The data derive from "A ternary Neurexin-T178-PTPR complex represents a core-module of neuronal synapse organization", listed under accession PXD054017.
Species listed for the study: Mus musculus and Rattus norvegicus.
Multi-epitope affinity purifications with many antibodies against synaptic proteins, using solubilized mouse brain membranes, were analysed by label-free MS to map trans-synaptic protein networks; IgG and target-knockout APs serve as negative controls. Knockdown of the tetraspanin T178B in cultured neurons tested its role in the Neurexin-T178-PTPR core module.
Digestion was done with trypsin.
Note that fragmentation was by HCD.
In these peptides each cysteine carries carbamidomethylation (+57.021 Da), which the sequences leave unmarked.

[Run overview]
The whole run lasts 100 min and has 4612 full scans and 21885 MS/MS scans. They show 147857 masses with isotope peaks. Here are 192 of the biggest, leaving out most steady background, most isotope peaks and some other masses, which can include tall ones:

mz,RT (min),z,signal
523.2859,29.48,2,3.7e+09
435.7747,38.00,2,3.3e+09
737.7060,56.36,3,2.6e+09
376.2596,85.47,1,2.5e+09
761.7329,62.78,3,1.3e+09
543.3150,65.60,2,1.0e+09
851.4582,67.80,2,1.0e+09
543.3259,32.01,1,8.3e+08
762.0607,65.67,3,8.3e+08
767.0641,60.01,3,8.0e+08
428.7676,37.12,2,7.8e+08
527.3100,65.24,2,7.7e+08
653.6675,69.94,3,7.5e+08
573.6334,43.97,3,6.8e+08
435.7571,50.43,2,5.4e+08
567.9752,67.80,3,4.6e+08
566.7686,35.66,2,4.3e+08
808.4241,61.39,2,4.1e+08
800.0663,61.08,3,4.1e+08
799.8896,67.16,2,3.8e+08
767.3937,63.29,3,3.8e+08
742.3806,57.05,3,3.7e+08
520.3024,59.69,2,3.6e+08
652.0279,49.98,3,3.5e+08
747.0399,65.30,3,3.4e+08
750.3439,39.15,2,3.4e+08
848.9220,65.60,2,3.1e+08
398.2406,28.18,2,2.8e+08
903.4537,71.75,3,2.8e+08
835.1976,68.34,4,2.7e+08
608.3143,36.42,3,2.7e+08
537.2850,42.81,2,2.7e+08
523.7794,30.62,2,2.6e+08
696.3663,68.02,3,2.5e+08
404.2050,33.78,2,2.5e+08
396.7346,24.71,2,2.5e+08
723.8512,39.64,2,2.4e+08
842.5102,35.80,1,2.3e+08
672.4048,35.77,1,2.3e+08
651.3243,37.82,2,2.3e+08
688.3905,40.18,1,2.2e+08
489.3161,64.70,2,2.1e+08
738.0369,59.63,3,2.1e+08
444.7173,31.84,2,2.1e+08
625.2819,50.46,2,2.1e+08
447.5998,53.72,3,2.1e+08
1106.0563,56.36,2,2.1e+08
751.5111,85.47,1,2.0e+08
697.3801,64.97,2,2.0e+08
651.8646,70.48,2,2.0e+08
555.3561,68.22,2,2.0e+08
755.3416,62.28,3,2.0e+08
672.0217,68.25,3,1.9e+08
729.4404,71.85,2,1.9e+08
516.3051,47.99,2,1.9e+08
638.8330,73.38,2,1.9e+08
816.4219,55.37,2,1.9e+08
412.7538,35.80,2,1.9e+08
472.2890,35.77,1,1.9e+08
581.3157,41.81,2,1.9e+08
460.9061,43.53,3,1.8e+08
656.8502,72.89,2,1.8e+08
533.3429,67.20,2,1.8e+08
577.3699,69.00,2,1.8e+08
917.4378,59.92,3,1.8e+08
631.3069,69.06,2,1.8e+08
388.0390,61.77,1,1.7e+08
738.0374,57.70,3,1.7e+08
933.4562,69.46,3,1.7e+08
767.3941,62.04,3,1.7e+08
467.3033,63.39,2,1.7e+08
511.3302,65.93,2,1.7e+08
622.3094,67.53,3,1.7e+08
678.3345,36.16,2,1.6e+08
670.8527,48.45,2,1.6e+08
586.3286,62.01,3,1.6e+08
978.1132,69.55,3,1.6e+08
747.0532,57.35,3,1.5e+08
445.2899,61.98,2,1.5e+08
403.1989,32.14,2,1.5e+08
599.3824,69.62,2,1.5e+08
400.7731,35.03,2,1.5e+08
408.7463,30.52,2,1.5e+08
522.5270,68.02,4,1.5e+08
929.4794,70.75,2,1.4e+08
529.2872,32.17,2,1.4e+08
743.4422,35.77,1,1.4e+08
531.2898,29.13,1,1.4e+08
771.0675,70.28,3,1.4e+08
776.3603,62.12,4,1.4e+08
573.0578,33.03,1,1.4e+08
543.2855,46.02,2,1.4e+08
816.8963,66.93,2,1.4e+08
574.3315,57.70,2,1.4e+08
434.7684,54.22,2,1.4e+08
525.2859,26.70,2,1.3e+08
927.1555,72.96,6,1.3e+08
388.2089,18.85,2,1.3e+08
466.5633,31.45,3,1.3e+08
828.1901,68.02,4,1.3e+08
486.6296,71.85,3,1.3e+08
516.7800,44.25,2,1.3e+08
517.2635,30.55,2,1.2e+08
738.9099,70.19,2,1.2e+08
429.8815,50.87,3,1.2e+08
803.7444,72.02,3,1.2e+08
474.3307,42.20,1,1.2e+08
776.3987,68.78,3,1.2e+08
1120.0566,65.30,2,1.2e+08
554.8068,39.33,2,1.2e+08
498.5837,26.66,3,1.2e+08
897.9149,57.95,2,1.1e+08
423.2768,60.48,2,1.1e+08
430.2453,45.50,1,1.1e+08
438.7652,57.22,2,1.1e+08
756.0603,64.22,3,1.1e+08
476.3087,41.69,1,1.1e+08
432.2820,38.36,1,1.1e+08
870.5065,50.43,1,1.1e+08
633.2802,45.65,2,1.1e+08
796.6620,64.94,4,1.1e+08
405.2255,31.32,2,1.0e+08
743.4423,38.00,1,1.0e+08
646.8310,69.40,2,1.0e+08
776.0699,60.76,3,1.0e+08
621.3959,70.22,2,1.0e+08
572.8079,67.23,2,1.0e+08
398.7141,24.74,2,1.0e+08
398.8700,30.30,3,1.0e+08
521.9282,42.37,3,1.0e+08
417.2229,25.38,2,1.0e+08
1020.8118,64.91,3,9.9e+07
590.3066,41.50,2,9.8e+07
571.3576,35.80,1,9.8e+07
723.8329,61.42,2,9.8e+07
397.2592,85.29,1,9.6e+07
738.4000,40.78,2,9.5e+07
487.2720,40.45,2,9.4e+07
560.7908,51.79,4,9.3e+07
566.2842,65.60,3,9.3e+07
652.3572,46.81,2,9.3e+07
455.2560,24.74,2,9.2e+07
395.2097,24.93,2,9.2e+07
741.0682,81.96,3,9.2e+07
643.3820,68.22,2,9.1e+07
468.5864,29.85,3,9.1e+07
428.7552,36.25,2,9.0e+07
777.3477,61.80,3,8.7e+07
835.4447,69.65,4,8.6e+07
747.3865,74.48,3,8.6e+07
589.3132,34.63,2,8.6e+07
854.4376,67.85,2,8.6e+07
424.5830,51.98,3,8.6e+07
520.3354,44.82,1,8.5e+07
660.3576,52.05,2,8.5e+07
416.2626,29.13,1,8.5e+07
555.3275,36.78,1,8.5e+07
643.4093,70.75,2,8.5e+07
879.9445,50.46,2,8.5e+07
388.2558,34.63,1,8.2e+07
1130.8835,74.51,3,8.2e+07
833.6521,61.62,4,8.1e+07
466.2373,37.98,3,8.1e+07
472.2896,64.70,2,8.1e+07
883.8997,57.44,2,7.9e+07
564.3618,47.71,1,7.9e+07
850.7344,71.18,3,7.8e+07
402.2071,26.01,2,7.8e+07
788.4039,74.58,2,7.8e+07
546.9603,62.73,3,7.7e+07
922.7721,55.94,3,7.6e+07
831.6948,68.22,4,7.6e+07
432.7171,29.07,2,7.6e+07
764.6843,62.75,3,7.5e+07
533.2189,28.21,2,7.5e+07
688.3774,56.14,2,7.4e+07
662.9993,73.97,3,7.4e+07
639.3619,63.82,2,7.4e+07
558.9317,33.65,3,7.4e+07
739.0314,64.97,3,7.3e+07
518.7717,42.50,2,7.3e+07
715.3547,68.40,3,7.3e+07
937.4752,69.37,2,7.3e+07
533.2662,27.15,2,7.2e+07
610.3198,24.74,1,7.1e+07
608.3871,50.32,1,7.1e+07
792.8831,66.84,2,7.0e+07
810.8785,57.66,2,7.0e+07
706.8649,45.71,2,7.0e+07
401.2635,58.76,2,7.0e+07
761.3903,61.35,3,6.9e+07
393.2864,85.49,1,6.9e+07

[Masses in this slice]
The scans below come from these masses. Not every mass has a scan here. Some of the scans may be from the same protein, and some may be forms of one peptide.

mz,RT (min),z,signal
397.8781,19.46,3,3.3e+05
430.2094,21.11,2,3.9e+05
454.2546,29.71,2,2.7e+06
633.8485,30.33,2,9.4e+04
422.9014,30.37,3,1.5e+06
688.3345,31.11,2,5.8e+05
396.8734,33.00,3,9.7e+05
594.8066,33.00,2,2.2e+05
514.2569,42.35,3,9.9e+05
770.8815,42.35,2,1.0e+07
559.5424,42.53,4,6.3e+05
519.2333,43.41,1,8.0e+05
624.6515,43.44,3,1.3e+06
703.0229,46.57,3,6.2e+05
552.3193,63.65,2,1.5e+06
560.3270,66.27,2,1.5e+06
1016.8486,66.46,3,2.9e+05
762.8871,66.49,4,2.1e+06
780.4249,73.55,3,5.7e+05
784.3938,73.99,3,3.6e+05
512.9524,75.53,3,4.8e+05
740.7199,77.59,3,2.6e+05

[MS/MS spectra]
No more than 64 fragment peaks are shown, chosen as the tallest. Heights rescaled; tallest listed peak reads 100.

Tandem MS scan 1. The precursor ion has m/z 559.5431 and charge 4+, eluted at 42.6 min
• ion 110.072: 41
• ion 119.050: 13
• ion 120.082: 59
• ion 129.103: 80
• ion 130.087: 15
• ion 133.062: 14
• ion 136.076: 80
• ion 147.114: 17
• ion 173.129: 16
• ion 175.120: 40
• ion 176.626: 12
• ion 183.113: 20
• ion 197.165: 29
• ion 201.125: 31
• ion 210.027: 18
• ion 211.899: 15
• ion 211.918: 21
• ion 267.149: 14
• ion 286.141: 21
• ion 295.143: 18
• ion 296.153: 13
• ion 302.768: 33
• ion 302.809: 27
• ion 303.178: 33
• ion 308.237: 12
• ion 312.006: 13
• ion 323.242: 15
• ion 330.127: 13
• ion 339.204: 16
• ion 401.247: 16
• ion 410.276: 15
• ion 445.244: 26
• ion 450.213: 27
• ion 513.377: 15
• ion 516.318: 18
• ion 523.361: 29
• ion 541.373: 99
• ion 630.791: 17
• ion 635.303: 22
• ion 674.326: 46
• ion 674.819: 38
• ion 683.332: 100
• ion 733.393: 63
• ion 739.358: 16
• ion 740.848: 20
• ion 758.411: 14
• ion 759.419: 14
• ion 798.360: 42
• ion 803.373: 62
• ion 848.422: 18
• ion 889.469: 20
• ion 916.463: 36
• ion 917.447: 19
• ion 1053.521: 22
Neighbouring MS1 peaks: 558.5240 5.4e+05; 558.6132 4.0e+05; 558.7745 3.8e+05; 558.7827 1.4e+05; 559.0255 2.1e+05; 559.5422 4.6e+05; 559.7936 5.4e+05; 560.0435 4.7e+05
Interpretation: KVLSLVDDPTNHIENQEQR - 99%
Assignments: y1 = 175.120 | y2 = 303.178 | y5 = 674.326 | y6 = 803.373 | y7 = 916.463 | y8 = 1053.521 | y11^2 = 683.332 | y12^2 = 740.848 | y13^2 = 798.360 | b5 = 541.373 | y7-NH3^2 = 450.213 | y11-NH3^2 = 674.819 | b3-H2O = 323.242 | b4-H2O = 410.276 | b5-H2O = 523.361 | a5 = 513.377 | LS-CO internal = 173.129 | LS-H2O internal = 183.113 | LS internal = 201.125 | H immonium = 110.072

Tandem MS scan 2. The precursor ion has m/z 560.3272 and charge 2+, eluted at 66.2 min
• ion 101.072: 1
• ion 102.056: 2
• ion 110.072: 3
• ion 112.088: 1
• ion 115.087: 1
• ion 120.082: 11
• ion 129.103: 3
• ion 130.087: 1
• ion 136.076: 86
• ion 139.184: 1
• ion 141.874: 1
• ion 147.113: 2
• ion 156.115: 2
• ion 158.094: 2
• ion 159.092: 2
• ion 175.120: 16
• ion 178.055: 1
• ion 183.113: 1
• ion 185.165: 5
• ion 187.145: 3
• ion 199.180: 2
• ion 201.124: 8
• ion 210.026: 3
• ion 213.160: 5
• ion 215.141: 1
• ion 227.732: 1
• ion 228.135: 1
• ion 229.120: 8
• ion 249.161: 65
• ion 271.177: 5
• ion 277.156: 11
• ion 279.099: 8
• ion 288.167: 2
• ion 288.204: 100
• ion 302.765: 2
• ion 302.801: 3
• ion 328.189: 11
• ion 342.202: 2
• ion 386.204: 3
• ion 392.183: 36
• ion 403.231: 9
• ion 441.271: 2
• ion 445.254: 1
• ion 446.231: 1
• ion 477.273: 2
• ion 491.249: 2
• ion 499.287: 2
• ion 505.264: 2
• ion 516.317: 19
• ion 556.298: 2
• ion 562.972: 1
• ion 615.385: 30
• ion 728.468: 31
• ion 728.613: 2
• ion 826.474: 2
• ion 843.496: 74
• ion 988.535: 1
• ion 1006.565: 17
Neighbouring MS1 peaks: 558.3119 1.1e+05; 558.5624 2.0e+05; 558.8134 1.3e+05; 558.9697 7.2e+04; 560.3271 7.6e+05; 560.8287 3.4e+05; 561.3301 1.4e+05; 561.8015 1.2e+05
Interpretation: LYDLVIDLR - 99%
Assignments: y1 = 175.120 | y2 = 288.204 | y3 = 403.231 | y4 = 516.317 | y5 = 615.385 | y6 = 728.468 | y7 = 843.496 | y8 = 1006.565 | b2 = 277.156 | b3 = 392.183 | b4 = 505.264 | y1-NH3 = 158.094 | y2-NH3 = 271.177 | y3-NH3 = 386.204 | y4-NH3 = 499.287 | y7-NH3 = 826.474 | a2 = 249.161 | a4 = 477.273 | LV-CO internal = 185.165 | DL-CO internal = 201.124 | LV internal = 213.160 | DL internal = 229.120 | YD internal = 279.099 | DLV internal = 328.189 | IDL internal = 342.202 | DLVI internal = 441.271 | YDLV internal = 491.249 | R-NH3 immonium = 112.088 | Y immonium = 136.076

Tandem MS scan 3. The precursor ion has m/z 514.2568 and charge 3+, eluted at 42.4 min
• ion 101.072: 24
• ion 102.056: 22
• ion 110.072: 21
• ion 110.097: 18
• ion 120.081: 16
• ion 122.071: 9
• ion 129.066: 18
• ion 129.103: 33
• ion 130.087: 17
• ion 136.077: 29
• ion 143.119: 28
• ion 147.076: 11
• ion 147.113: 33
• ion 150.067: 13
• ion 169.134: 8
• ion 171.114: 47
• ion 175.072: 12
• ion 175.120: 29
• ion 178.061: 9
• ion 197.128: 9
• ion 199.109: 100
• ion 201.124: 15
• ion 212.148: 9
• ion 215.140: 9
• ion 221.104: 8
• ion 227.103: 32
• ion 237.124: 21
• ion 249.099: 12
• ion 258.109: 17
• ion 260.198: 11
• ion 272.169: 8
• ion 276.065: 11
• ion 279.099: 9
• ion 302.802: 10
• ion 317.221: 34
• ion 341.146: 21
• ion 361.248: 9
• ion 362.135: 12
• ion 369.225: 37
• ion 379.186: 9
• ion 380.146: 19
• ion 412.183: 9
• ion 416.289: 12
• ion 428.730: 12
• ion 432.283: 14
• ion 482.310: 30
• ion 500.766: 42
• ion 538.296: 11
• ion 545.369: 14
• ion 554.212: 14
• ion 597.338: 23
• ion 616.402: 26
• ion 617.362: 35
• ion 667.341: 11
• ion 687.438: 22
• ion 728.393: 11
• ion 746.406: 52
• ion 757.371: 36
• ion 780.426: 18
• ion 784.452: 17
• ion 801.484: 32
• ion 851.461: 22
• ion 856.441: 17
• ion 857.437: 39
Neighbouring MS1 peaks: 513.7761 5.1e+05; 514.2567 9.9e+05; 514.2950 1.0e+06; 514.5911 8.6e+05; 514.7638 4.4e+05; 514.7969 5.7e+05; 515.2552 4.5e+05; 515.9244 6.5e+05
Interpretation: SSTYDLQESNVGLK - 99%
Assignments: y1 = 147.113 | y2 = 260.198 | y3 = 317.221 | y4 = 416.289 | y6 = 617.362 | y7 = 746.406 | b2 = 175.072 | b5 = 554.212 | y1-H2O = 129.103 | y1-NH3 = 130.087 | y7-H2O = 728.393 | y8-NH3 = 857.437 | y8-H2O^2 = 428.730 | b3-H2O = 258.109 | a2 = 147.076 | TYD-H2O internal = 362.135 | TYD internal = 380.146 | Q immonium = 101.072 | E immonium = 102.056 | Y immonium = 136.077

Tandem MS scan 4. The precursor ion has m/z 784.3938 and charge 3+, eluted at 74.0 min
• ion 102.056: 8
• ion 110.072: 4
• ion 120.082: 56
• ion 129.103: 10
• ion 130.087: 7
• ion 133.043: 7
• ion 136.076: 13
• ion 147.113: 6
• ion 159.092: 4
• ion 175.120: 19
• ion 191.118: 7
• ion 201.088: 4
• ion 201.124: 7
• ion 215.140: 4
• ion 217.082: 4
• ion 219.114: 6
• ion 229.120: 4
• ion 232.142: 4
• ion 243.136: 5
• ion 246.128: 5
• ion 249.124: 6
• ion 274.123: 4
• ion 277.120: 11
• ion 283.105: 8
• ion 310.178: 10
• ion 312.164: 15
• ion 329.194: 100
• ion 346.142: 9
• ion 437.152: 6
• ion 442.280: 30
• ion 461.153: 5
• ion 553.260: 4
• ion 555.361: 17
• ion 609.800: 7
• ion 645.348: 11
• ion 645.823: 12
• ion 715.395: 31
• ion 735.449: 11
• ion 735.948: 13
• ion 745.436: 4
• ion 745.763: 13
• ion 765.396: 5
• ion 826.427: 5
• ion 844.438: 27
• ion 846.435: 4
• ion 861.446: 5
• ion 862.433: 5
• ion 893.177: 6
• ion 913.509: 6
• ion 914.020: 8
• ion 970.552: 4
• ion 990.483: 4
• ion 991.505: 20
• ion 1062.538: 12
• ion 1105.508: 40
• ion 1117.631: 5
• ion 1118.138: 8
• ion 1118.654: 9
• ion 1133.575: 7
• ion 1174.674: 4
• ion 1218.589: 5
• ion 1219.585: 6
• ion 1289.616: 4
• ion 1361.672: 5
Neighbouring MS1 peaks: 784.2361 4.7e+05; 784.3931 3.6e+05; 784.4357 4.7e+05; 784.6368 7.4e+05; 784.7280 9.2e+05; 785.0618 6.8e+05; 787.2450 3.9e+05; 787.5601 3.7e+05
Interpretation: LPFSTVSEEDLAAFECIIPGR - 99%
Assignments: y1 = 175.120 | y2 = 232.142 | y3 = 329.194 | y4 = 442.280 | y5 = 555.361 | y6 = 715.395 | y7 = 844.438 | y8 = 991.505 | y9 = 1062.538 | y10 = 1133.575 | y12 = 1361.672 | b8 = 861.446 | b9 = 990.483 | b10 = 1105.508 | b11 = 1218.589 | b12 = 1289.616 | y3-NH3 = 312.164 | y7-H2O = 826.427 | AF-CO internal = 191.118 | TV internal = 201.124 | SE internal = 217.082 | AF internal = 219.114 | DL internal = 229.120 | CI-CO internal = 246.128 | FE-CO internal = 249.124 | CI internal = 274.123 | FE internal = 277.120 | FEC internal = 437.152 | SEED internal = 461.153 | E immonium = 102.056 | F immonium = 120.082 | C(cam) immonium = 133.043 | b11 M+1 = 1219.585

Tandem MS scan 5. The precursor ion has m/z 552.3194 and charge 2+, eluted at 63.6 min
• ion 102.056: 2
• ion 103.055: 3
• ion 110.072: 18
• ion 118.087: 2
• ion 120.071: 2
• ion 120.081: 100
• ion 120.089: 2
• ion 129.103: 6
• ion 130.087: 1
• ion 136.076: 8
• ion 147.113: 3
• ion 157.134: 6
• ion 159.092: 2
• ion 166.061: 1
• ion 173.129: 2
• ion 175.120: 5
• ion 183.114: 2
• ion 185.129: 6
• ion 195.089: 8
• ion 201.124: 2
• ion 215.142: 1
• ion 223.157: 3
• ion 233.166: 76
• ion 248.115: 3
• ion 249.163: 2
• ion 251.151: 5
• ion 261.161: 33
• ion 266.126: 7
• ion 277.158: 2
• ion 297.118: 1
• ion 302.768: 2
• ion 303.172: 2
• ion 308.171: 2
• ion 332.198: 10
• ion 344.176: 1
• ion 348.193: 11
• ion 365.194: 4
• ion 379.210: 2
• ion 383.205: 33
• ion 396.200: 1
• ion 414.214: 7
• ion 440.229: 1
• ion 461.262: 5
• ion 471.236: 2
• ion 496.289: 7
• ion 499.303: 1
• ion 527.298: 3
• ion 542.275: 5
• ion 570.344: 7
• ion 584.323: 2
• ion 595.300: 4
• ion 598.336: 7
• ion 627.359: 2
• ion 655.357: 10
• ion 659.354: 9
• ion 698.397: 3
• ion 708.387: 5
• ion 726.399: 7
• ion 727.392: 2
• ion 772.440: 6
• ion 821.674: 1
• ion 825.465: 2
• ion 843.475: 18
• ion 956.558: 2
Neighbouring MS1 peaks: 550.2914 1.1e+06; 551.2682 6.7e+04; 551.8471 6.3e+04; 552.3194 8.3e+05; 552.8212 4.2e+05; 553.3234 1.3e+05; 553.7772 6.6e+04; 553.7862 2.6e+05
Interpretation: FLALYLHGAV - 99%
Assignments: y1 = 118.087 | y4 = 383.205 | y5 = 496.289 | y6 = 659.354 | y7 = 772.440 | y8 = 843.475 | y9 = 956.558 | b2 = 261.161 | b3 = 332.198 | y4-H2O = 365.194 | a2 = 233.166 | LA-CO internal = 157.134 | LA internal = 185.129 | HG internal = 195.089 | LH-CO internal = 223.157 | LY-CO internal = 249.163 | LH internal = 251.151 | HGA internal = 266.126 | LY internal = 277.158 | LHG internal = 308.171 | ALY internal = 348.193 | LHGA internal = 379.210 | YLH internal = 414.214 | YLHG internal = 471.236 | LYLH internal = 527.298 | H immonium = 110.072 | F immonium = 120.081 | Y immonium = 136.076

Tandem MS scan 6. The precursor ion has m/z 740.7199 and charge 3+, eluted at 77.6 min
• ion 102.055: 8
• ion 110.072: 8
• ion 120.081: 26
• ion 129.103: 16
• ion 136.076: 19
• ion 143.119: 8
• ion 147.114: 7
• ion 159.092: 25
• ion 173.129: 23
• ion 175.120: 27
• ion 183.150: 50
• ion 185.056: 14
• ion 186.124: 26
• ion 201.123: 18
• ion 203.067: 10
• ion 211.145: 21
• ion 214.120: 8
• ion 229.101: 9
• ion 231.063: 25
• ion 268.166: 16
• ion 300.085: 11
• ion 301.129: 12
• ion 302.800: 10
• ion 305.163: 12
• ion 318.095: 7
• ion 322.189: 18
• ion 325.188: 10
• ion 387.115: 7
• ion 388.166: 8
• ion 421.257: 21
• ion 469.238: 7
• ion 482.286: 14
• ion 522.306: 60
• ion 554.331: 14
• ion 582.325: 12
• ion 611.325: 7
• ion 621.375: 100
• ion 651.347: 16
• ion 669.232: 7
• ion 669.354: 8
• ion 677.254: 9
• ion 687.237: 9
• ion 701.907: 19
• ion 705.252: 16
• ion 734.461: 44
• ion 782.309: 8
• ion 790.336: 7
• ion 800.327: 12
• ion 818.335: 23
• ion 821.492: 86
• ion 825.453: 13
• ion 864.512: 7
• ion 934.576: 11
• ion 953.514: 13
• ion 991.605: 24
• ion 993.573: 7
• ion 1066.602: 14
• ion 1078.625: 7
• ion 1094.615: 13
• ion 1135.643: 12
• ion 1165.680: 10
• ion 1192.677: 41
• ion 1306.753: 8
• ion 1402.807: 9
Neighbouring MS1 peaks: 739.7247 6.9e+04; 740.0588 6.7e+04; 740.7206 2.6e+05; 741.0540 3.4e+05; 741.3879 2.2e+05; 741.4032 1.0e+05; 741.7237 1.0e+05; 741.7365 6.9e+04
Interpretation: DDSSGGWLPLGGSGLSIVTVFR - 99%
Assignments: y1 = 175.120 | y2 = 322.189 | y3 = 421.257 | y4 = 522.306 | y5 = 621.375 | y6 = 734.461 | y7 = 821.492 | y8 = 934.576 | y9 = 991.605 | y10 = 1078.625 | y11 = 1135.643 | y12 = 1192.677 | y14 = 1402.807 | y14^2 = 701.907 | b2 = 231.063 | b3 = 318.095 | b7 = 705.252 | b8 = 818.335 | y2-NH3 = 305.163 | b3-H2O = 300.085 | b4-H2O = 387.115 | b7-H2O = 687.237 | b8-H2O = 800.327 | a2 = 203.067 | a7 = 677.254 | a8 = 790.336 | LS-CO internal = 173.129 | LP-CO internal = 183.150 | LS internal = 201.123 | LP internal = 211.145 | PLG internal = 268.166 | GGW internal = 301.129 | PLGG internal = 325.188 | SGGW internal = 388.166 | F immonium = 120.081 | W immonium = 159.092

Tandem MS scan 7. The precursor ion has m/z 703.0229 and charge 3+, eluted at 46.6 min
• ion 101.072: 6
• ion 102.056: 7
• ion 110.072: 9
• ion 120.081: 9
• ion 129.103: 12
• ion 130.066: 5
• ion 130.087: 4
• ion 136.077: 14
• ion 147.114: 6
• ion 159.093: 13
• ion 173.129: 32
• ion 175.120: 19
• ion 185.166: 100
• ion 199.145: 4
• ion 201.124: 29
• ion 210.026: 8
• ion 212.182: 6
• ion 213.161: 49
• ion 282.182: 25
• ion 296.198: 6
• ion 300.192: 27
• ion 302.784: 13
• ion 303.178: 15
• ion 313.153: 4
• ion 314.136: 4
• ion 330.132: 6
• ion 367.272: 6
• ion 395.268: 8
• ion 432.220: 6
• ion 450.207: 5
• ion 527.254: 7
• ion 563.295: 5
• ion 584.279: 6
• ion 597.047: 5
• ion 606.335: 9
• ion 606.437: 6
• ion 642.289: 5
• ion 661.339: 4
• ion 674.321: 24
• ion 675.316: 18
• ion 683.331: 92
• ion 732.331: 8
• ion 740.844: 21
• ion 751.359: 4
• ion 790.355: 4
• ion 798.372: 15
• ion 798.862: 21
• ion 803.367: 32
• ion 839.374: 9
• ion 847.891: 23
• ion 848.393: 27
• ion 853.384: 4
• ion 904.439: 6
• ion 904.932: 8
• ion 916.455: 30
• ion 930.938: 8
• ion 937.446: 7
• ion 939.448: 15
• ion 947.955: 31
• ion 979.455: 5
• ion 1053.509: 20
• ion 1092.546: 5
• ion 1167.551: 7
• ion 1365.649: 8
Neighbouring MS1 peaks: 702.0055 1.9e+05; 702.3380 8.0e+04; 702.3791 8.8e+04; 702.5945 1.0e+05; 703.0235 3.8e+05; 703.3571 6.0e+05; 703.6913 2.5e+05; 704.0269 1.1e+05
Compared with scan 1, this peptide measures about 128.10 Da lighter. Recurring here: scan 1's y2, y5, y6, y7, y8, y11^2, y12^2 and y13^2.
Interpretation: VLSLVDDPTNHIENQEQR - 99%
Assignments: y1 = 175.120 | y2 = 303.178 | y3 = 432.220 | y5 = 674.321 | y6 = 803.367 | y7 = 916.455 | y8 = 1053.509 | y8^2 = 527.254 | y9 = 1167.551 | y9^2 = 584.279 | y11 = 1365.649 | y11^2 = 683.331 | y12^2 = 740.844 | y13^2 = 798.372 | y14^2 = 847.891 | y15^2 = 904.439 | y16^2 = 947.955 | b2 = 213.161 | b3 = 300.192 | y7-NH3^2 = 450.207 | y12-NH3^2 = 732.331 | y14-NH3^2 = 839.374 | y16-NH3^2 = 939.448 | b3-H2O = 282.182 | b4-H2O = 395.268 | a2 = 185.166 | LS-CO internal = 173.129 | LS internal = 201.124 | PTN internal = 313.153 | DPT internal = 314.136 | VDD internal = 330.132 | PTNHI internal = 563.295 | Q immonium = 101.072 | E immonium = 102.056 | H immonium = 110.072 | y14^2 M+1 = 848.393

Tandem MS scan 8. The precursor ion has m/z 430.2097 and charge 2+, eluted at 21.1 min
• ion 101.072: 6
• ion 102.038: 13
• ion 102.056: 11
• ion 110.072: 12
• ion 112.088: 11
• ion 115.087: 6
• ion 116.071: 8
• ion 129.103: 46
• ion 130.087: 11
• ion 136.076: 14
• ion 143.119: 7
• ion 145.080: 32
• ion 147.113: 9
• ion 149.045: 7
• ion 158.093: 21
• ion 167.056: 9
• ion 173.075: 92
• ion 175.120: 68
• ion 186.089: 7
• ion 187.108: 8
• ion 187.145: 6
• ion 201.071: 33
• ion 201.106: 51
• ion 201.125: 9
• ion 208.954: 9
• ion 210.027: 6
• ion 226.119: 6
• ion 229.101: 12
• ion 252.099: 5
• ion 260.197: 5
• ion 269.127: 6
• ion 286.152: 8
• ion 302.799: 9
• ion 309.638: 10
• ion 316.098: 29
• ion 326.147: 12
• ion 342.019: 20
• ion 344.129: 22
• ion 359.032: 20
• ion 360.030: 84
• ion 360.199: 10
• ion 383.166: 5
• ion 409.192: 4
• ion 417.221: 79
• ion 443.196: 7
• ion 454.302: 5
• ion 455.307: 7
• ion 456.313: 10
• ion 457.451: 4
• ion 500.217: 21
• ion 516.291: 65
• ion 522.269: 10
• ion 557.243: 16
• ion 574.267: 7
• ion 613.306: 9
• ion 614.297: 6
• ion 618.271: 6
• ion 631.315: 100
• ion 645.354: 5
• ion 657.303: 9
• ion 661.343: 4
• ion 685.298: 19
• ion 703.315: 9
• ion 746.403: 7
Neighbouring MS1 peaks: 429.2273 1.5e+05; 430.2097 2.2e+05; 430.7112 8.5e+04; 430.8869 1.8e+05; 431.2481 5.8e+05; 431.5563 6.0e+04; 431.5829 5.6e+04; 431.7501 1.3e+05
Interpretation: no confident match

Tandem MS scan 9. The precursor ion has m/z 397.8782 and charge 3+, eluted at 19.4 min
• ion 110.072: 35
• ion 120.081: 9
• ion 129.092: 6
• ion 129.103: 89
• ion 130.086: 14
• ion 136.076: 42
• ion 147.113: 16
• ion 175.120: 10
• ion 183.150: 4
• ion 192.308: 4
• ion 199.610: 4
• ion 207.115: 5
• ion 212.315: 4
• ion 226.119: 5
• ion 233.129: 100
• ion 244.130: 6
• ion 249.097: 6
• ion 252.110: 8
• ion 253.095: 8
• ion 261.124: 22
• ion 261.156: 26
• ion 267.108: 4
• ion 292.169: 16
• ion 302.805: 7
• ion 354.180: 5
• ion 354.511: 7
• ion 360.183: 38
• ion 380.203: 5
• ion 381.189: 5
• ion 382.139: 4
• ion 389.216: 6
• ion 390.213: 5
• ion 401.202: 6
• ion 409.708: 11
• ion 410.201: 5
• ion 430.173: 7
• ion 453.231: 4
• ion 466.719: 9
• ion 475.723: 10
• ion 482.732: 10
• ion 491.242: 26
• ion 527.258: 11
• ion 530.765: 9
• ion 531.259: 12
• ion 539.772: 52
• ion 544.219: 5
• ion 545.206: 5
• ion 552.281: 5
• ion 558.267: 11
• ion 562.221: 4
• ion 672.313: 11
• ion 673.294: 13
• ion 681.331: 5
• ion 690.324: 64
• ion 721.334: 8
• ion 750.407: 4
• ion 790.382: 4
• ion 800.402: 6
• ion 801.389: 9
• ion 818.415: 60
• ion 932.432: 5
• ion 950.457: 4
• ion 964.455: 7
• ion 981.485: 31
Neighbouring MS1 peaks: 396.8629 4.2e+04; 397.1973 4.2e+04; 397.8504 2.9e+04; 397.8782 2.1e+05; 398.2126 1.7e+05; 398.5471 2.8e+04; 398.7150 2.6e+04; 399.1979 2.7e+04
Interpretation: IPYKYEHNK - 99%
Assignments: y1 = 147.113 | y2 = 261.156 | y3^2 = 199.610 | y4 = 527.258 | y5 = 690.324 | y6 = 818.415 | y6^2 = 409.708 | y7 = 981.485 | y7^2 = 491.242 | y8^2 = 539.772 | y8^3 = 360.183 | y1-H2O = 129.103 | y1-NH3 = 130.086 | y2-NH3 = 244.130 | y3-H2O = 380.203 | y3-NH3 = 381.189 | y5-H2O = 672.313 | y5-NH3 = 673.294 | y6-H2O = 800.402 | y6-NH3 = 801.389 | y6-NH3^2 = 401.202 | y7-NH3 = 964.455 | y7-NH3^2 = 482.732 | y8-H2O^2 = 530.765 | y8-NH3^2 = 531.259 | a2 = 183.150 | PY-CO internal = 233.129 | EH-H2O internal = 249.097 | HN internal = 252.110 | PY internal = 261.124 | EH internal = 267.108 | PYK internal = 389.216 | YEH internal = 430.173 | YEHN internal = 544.219 | PYKY internal = 552.281 | KYEH internal = 558.267 | H immonium = 110.072 | Y immonium = 136.076

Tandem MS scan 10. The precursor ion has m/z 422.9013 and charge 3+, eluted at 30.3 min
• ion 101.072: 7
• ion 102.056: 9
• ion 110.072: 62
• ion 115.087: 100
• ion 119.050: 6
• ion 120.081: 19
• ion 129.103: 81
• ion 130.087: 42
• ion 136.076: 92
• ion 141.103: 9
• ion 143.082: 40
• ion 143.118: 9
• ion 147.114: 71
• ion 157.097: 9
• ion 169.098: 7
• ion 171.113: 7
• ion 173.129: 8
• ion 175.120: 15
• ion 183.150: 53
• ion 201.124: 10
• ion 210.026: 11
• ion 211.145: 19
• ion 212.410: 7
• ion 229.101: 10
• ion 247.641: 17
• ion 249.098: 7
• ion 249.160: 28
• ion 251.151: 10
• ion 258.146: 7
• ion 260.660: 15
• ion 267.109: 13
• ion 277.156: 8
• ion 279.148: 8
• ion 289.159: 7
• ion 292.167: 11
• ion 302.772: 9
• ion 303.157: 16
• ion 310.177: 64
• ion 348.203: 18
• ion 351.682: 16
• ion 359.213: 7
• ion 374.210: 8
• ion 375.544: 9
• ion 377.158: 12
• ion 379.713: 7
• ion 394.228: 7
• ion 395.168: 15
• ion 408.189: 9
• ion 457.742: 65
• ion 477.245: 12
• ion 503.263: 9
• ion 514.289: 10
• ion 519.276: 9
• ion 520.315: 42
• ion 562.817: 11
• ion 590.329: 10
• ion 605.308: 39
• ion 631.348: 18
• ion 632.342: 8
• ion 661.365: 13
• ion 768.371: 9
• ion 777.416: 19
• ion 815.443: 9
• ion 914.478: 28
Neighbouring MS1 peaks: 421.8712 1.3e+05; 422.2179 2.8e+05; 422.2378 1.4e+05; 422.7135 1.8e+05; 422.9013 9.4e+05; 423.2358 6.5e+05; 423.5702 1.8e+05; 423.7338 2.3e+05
Interpretation: AAPIHEQPLYK - 99%
Assignments: y1 = 147.114 | y2 = 310.177 | y4 = 520.315 | y4^2 = 260.660 | y6 = 777.416 | y7 = 914.478 | y7^2 = 457.742 | y8^2 = 514.289 | y9^2 = 562.817 | y9^3 = 375.544 | b2 = 143.082 | y1-H2O = 129.103 | y1-NH3 = 130.087 | y2-H2O = 292.167 | y5-NH3 = 631.348 | a2 = 115.087 | AP-CO internal = 141.103 | AP internal = 169.098 | PI-CO internal = 183.150 | PI internal = 211.145 | HE-H2O internal = 249.098 | LY-CO internal = 249.160 | IH internal = 251.151 | HE internal = 267.109 | LY internal = 277.156 | PIH internal = 348.203 | PLY internal = 374.210 | HEQ-H2O internal = 377.158 | HEQ internal = 395.168 | PIHE internal = 477.245 | PIHEQ internal = 605.308 | Q immonium = 101.072 | E immonium = 102.056 | H immonium = 110.072 | Y immonium = 136.076

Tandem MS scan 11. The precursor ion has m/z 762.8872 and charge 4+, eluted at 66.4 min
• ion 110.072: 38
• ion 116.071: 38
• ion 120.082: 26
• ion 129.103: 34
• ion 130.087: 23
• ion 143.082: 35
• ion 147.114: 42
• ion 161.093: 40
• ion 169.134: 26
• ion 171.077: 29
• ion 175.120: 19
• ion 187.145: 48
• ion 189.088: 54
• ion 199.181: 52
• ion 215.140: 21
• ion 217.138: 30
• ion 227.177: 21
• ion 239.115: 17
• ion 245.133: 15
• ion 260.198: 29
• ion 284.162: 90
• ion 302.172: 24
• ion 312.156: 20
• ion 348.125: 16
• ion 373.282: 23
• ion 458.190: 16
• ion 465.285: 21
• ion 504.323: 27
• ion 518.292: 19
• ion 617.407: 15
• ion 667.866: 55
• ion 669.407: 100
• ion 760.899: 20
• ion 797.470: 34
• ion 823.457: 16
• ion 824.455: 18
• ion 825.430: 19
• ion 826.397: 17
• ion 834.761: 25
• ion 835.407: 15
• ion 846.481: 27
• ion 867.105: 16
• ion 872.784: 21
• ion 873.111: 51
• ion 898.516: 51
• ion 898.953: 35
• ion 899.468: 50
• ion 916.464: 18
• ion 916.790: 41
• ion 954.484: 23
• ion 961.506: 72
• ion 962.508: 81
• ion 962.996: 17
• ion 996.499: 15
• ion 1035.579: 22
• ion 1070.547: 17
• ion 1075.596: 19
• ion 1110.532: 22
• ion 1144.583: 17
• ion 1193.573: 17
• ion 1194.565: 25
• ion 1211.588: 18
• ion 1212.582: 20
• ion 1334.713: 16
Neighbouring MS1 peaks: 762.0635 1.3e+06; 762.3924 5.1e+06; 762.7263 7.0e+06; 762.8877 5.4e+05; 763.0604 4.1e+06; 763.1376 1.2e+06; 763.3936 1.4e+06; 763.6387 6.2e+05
Interpretation: STLMDTLFNTKFEGEPTTHTQPGVQLR - 99%
Assignments: y1 = 175.120 | y6 = 669.407 | y7 = 797.470 | y8 = 898.516 | y9 = 1035.579 | y9^2 = 518.292 | y12 = 1334.713 | y12^2 = 667.866 | y14^2 = 760.899 | y15^2 = 825.430 | y16^2 = 898.953 | y17^2 = 962.996 | y19^2 = 1070.547 | y23^3 = 872.784 | y24^3 = 916.464 | b2 = 189.088 | b3 = 302.172 | b22^3 = 826.397 | y17-NH3^2 = 954.484 | b2-H2O = 171.077 | b3-H2O = 284.162 | a2 = 161.093 | TL-CO internal = 187.145 | TL internal = 215.140 | LM-CO internal = 217.138 | TH internal = 239.115 | LM internal = 245.133 | MDT internal = 348.125 | H immonium = 110.072 | F immonium = 120.082

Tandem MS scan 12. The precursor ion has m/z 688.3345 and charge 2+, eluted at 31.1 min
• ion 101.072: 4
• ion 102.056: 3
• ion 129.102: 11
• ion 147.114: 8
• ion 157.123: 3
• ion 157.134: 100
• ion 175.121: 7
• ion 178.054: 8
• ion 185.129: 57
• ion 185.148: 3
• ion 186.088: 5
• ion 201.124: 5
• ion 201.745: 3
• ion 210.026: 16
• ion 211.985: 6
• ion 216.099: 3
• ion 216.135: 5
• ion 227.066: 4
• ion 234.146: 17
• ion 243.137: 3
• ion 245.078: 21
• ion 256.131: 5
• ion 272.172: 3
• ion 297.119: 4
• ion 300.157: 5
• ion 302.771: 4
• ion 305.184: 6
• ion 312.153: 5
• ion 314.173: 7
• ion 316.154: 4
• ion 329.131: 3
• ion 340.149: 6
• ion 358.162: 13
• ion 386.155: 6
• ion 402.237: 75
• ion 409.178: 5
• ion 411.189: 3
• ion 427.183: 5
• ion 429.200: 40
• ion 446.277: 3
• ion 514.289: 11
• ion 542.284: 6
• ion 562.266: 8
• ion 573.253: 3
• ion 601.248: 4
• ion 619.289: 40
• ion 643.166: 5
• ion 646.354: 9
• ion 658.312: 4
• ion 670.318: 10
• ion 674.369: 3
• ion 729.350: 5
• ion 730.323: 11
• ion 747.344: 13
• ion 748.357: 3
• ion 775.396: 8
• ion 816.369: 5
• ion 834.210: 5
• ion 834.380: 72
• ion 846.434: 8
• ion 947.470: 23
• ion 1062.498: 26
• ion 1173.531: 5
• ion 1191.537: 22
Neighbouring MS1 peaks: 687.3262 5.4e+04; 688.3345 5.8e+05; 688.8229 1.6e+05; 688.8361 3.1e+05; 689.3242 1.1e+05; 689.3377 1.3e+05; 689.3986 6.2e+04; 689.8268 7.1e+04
Interpretation: AIEDISQGCPASK - 99%
Assignments: y1 = 147.114 | y2 = 234.146 | y3 = 305.184 | y4 = 402.237 | y5 = 562.266 | y6 = 619.289 | y7 = 747.344 | y8 = 834.380 | y9 = 947.470 | y10 = 1062.498 | y11 = 1191.537 | b2 = 185.129 | b3 = 314.173 | b4 = 429.200 | b5 = 542.284 | y1-H2O = 129.102 | y2-H2O = 216.135 | y7-NH3 = 730.323 | y8-H2O = 816.369 | y8-NH3^2 = 409.178 | y11-H2O = 1173.531 | b4-H2O = 411.189 | a2 = 157.134 | a5 = 514.289 | QG internal = 186.088 | IS internal = 201.124 | SQ internal = 216.099 | ED-H2O internal = 227.066 | IE internal = 243.137 | ED internal = 245.078 | PAS internal = 256.131 | DIS internal = 316.154 | CPA internal = 329.131 | IED-H2O internal = 340.149 | IED internal = 358.162 | Q immonium = 101.072 | E immonium = 102.056

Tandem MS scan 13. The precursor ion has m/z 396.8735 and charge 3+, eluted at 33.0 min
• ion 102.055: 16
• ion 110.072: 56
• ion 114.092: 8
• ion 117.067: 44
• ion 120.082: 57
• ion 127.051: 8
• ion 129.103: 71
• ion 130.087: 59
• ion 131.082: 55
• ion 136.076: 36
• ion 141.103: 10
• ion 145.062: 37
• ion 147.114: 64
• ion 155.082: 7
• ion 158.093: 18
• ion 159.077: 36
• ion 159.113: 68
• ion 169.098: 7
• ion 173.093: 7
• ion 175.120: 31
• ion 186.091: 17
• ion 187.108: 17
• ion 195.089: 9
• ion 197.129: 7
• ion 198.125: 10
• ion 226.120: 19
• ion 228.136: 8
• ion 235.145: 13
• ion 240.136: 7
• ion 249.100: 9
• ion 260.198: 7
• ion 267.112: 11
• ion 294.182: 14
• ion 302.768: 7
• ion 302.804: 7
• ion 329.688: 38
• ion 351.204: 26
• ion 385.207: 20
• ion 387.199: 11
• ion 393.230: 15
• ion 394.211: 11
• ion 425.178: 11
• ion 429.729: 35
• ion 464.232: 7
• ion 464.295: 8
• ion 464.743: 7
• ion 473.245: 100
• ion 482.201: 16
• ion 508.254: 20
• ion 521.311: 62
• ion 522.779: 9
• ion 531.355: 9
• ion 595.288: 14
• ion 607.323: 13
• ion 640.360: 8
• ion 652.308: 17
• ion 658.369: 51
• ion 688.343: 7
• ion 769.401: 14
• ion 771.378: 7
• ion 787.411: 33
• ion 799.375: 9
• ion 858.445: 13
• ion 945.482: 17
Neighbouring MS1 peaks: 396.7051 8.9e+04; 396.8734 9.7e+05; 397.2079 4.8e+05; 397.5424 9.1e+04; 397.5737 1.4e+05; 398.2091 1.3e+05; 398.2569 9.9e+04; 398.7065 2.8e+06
Interpretation: GSVSAEHGLGFK - 99%
Assignments: y1 = 147.114 | y2 = 294.182 | y3 = 351.204 | y5 = 521.311 | y6 = 658.369 | y6^2 = 329.688 | y7 = 787.411 | y7^2 = 394.211 | y8 = 858.445 | y8^2 = 429.729 | y9 = 945.482 | y9^2 = 473.245 | y10^2 = 522.779 | b2 = 145.062 | y1-H2O = 129.103 | y1-NH3 = 130.087 | y7-H2O = 769.401 | y7-H2O^2 = 385.207 | b2-H2O = 127.051 | b3-H2O = 226.120 | a2 = 117.067 | SA-CO internal = 131.082 | SA internal = 159.077 | SV-CO internal = 159.113 | SV-H2O internal = 169.098 | SV internal = 187.108 | HG internal = 195.089 | GLG internal = 228.136 | EH-H2O internal = 249.100 | EH internal = 267.112 | SAEH internal = 425.178 | E immonium = 102.055 | H immonium = 110.072 | F immonium = 120.082

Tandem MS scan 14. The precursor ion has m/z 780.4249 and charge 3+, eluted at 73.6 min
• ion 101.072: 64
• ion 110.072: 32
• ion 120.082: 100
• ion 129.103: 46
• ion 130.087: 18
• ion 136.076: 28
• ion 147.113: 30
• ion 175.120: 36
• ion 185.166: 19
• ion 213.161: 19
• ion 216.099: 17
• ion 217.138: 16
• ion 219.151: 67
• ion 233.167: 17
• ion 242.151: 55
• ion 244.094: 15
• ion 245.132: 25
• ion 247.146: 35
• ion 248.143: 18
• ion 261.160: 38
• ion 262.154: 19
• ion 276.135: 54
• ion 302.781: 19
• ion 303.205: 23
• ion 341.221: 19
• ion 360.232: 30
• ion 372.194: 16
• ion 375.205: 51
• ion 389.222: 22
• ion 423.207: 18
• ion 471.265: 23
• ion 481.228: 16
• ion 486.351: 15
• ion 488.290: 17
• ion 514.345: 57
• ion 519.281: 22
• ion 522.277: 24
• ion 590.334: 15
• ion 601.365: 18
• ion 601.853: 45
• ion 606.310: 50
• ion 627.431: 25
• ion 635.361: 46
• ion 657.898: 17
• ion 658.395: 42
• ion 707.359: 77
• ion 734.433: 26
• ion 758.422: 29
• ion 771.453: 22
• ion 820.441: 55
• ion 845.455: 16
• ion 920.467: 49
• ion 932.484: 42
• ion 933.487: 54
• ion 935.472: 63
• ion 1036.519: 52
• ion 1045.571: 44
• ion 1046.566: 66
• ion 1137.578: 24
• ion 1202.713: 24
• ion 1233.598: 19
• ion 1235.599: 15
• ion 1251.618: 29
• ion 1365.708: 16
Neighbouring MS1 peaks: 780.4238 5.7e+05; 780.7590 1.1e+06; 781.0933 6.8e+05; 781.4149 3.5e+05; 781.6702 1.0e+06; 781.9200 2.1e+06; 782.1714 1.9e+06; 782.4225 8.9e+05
Interpretation: VFQFLVLQLNTTDLTSSEGVK - 99%
Assignments: y1 = 147.113 | y3 = 303.205 | y5 = 519.281 | y6 = 606.310 | y7 = 707.359 | y8 = 820.441 | y9 = 935.472 | y10 = 1036.519 | y11 = 1137.578 | y12 = 1251.618 | b2 = 247.146 | b3 = 375.205 | b4 = 522.277 | b5 = 635.361 | b6 = 734.433 | b10 = 1202.713 | y1-H2O = 129.103 | y1-NH3 = 130.087 | y12-H2O = 1233.598 | a2 = 219.151 | VLQ internal = 341.221 | FLV internal = 360.232 | QFL internal = 389.222 | FQF internal = 423.207 | QFLV internal = 488.290 | Q immonium = 101.072 | F immonium = 120.082

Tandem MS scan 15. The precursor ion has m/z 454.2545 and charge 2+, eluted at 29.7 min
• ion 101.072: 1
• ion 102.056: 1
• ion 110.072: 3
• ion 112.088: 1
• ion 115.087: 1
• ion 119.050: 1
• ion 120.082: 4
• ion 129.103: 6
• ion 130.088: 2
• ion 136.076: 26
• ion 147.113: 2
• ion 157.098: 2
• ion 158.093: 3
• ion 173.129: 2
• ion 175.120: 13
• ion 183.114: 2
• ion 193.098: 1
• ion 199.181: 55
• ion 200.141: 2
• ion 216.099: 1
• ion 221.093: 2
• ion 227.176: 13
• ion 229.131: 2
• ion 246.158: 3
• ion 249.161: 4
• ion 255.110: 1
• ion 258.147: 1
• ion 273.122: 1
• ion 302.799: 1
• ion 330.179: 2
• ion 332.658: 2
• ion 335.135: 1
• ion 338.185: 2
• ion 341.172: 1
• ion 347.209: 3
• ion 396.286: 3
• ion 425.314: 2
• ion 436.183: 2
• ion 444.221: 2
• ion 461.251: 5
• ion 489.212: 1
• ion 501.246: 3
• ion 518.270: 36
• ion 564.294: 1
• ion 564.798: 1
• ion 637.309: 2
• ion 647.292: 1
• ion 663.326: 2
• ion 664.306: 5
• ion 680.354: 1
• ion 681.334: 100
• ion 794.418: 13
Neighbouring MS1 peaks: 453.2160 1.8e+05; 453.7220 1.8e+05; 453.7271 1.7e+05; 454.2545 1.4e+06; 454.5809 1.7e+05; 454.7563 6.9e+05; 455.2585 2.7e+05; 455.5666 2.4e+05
Interpretation: LLYGNTAR - 99%
Assignments: y1 = 175.120 | y2 = 246.158 | y3 = 347.209 | y4 = 461.251 | y5 = 518.270 | y6 = 681.334 | y6^2 = 341.172 | y7 = 794.418 | b2 = 227.176 | y1-NH3 = 158.093 | y2-NH3 = 229.131 | y3-NH3 = 330.179 | y4-NH3 = 444.221 | y5-NH3 = 501.246 | y6-H2O = 663.326 | y6-NH3 = 664.306 | y6-NH3^2 = 332.658 | a2 = 199.181 | YG-CO internal = 193.098 | NT internal = 216.099 | YG internal = 221.093 | GNT-H2O internal = 255.110 | GNT internal = 273.122 | YGN internal = 335.135 | YGNT internal = 436.183 | R-NH3 immonium = 112.088 | Y immonium = 136.076

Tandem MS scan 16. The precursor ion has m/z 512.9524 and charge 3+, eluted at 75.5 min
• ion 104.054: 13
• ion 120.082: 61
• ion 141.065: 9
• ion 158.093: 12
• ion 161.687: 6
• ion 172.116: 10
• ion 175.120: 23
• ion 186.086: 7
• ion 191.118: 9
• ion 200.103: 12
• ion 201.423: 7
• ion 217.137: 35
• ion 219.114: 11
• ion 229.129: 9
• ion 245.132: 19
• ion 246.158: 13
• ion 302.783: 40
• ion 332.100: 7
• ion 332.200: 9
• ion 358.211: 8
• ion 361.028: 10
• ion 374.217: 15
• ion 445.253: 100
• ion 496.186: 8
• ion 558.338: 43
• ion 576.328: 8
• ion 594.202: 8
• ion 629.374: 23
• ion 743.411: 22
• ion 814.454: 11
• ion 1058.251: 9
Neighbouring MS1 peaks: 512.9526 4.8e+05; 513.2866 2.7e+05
Interpretation: MLLFAFANALAQAR - 99%
Assignments: y1 = 175.120 | y2 = 246.158 | y3 = 374.217 | y4 = 445.253 | y5 = 558.338 | y6 = 629.374 | y7 = 743.411 | y8 = 814.454 | b2 = 245.132 | b5 = 576.328 | y1-NH3 = 158.093 | y2-NH3 = 229.129 | a2 = 217.137 | AN internal = 186.086 | FA-CO internal = 191.118 | AQ internal = 200.103 | FA internal = 219.114 | LFA internal = 332.200 | M immonium = 104.054 | F immonium = 120.082

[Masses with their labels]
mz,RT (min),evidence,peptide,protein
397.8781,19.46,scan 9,IPYKYEHNK,Gnaq
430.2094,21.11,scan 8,unlabelled,-
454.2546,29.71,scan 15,LLYGNTAR,Mrpl37
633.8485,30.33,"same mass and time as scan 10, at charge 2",AAPIHEQPLYK,Mrpl37
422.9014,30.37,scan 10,AAPIHEQPLYK,Mrpl37
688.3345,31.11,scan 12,AIEDISQGCPASK,Spred1
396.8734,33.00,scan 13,GSVSAEHGLGFK,D2hgdh
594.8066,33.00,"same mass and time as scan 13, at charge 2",GSVSAEHGLGFK,D2hgdh
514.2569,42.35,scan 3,SSTYDLQESNVGLK,Septin6
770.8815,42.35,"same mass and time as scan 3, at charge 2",SSTYDLQESNVGLK,Septin6
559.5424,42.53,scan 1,KVLSLVDDPTNHIENQEQR,Mrpl37
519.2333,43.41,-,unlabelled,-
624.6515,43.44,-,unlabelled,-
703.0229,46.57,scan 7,VLSLVDDPTNHIENQEQR,Mrpl37
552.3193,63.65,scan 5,FLALYLHGAV,Mrpl37
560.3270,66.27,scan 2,LYDLVIDLR,D2hgdh
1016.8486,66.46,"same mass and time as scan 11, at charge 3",STLMDTLFNTKFEGEPTTHTQPGVQLR,Septin6
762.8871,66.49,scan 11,STLMDTLFNTKFEGEPTTHTQPGVQLR,Septin6
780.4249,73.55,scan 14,VFQFLVLQLNTTDLTSSEGVK,Mrpl37
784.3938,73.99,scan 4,LPFSTVSEEDLAAFECIIPGR,D2hgdh
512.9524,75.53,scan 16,MLLFAFANALAQAR,Mrpl37
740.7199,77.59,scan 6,DDSSGGWLPLGGSGLSIVTVFR,Spred1

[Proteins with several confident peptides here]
- Scans 1, 5, 7, 10, 14, 15 and 16: 7 peptides of Large ribosomal subunit protein mL37 (Mrpl37, Q6AXT0, Rattus norvegicus). These scans cover residues 90-100, 135-153, 313-334, 351-371 and 414-423 of its 423 residues.
- Scans 2, 4 and 13: 3 peptides of D-2-hydroxyglutarate dehydrogenase, mitochondrial (D2hgdh, Q8CIM3, Mus musculus). These scans cover residues 71-91, 425-433 and 484-495 of its 535 residues.
- Scans 3 and 11: 2 peptides of Septin (Septin6, A0A8I6AA08, Rattus norvegicus). These scans cover residues 56-96 of its 448 residues.
- Scans 6 and 12: 2 peptides of Sprouty-related protein with EVH-1 domain 1 (Spred1, A6HP93, Rattus norvegicus). These scans cover residues 25-46 and 119-131 of its 444 residues.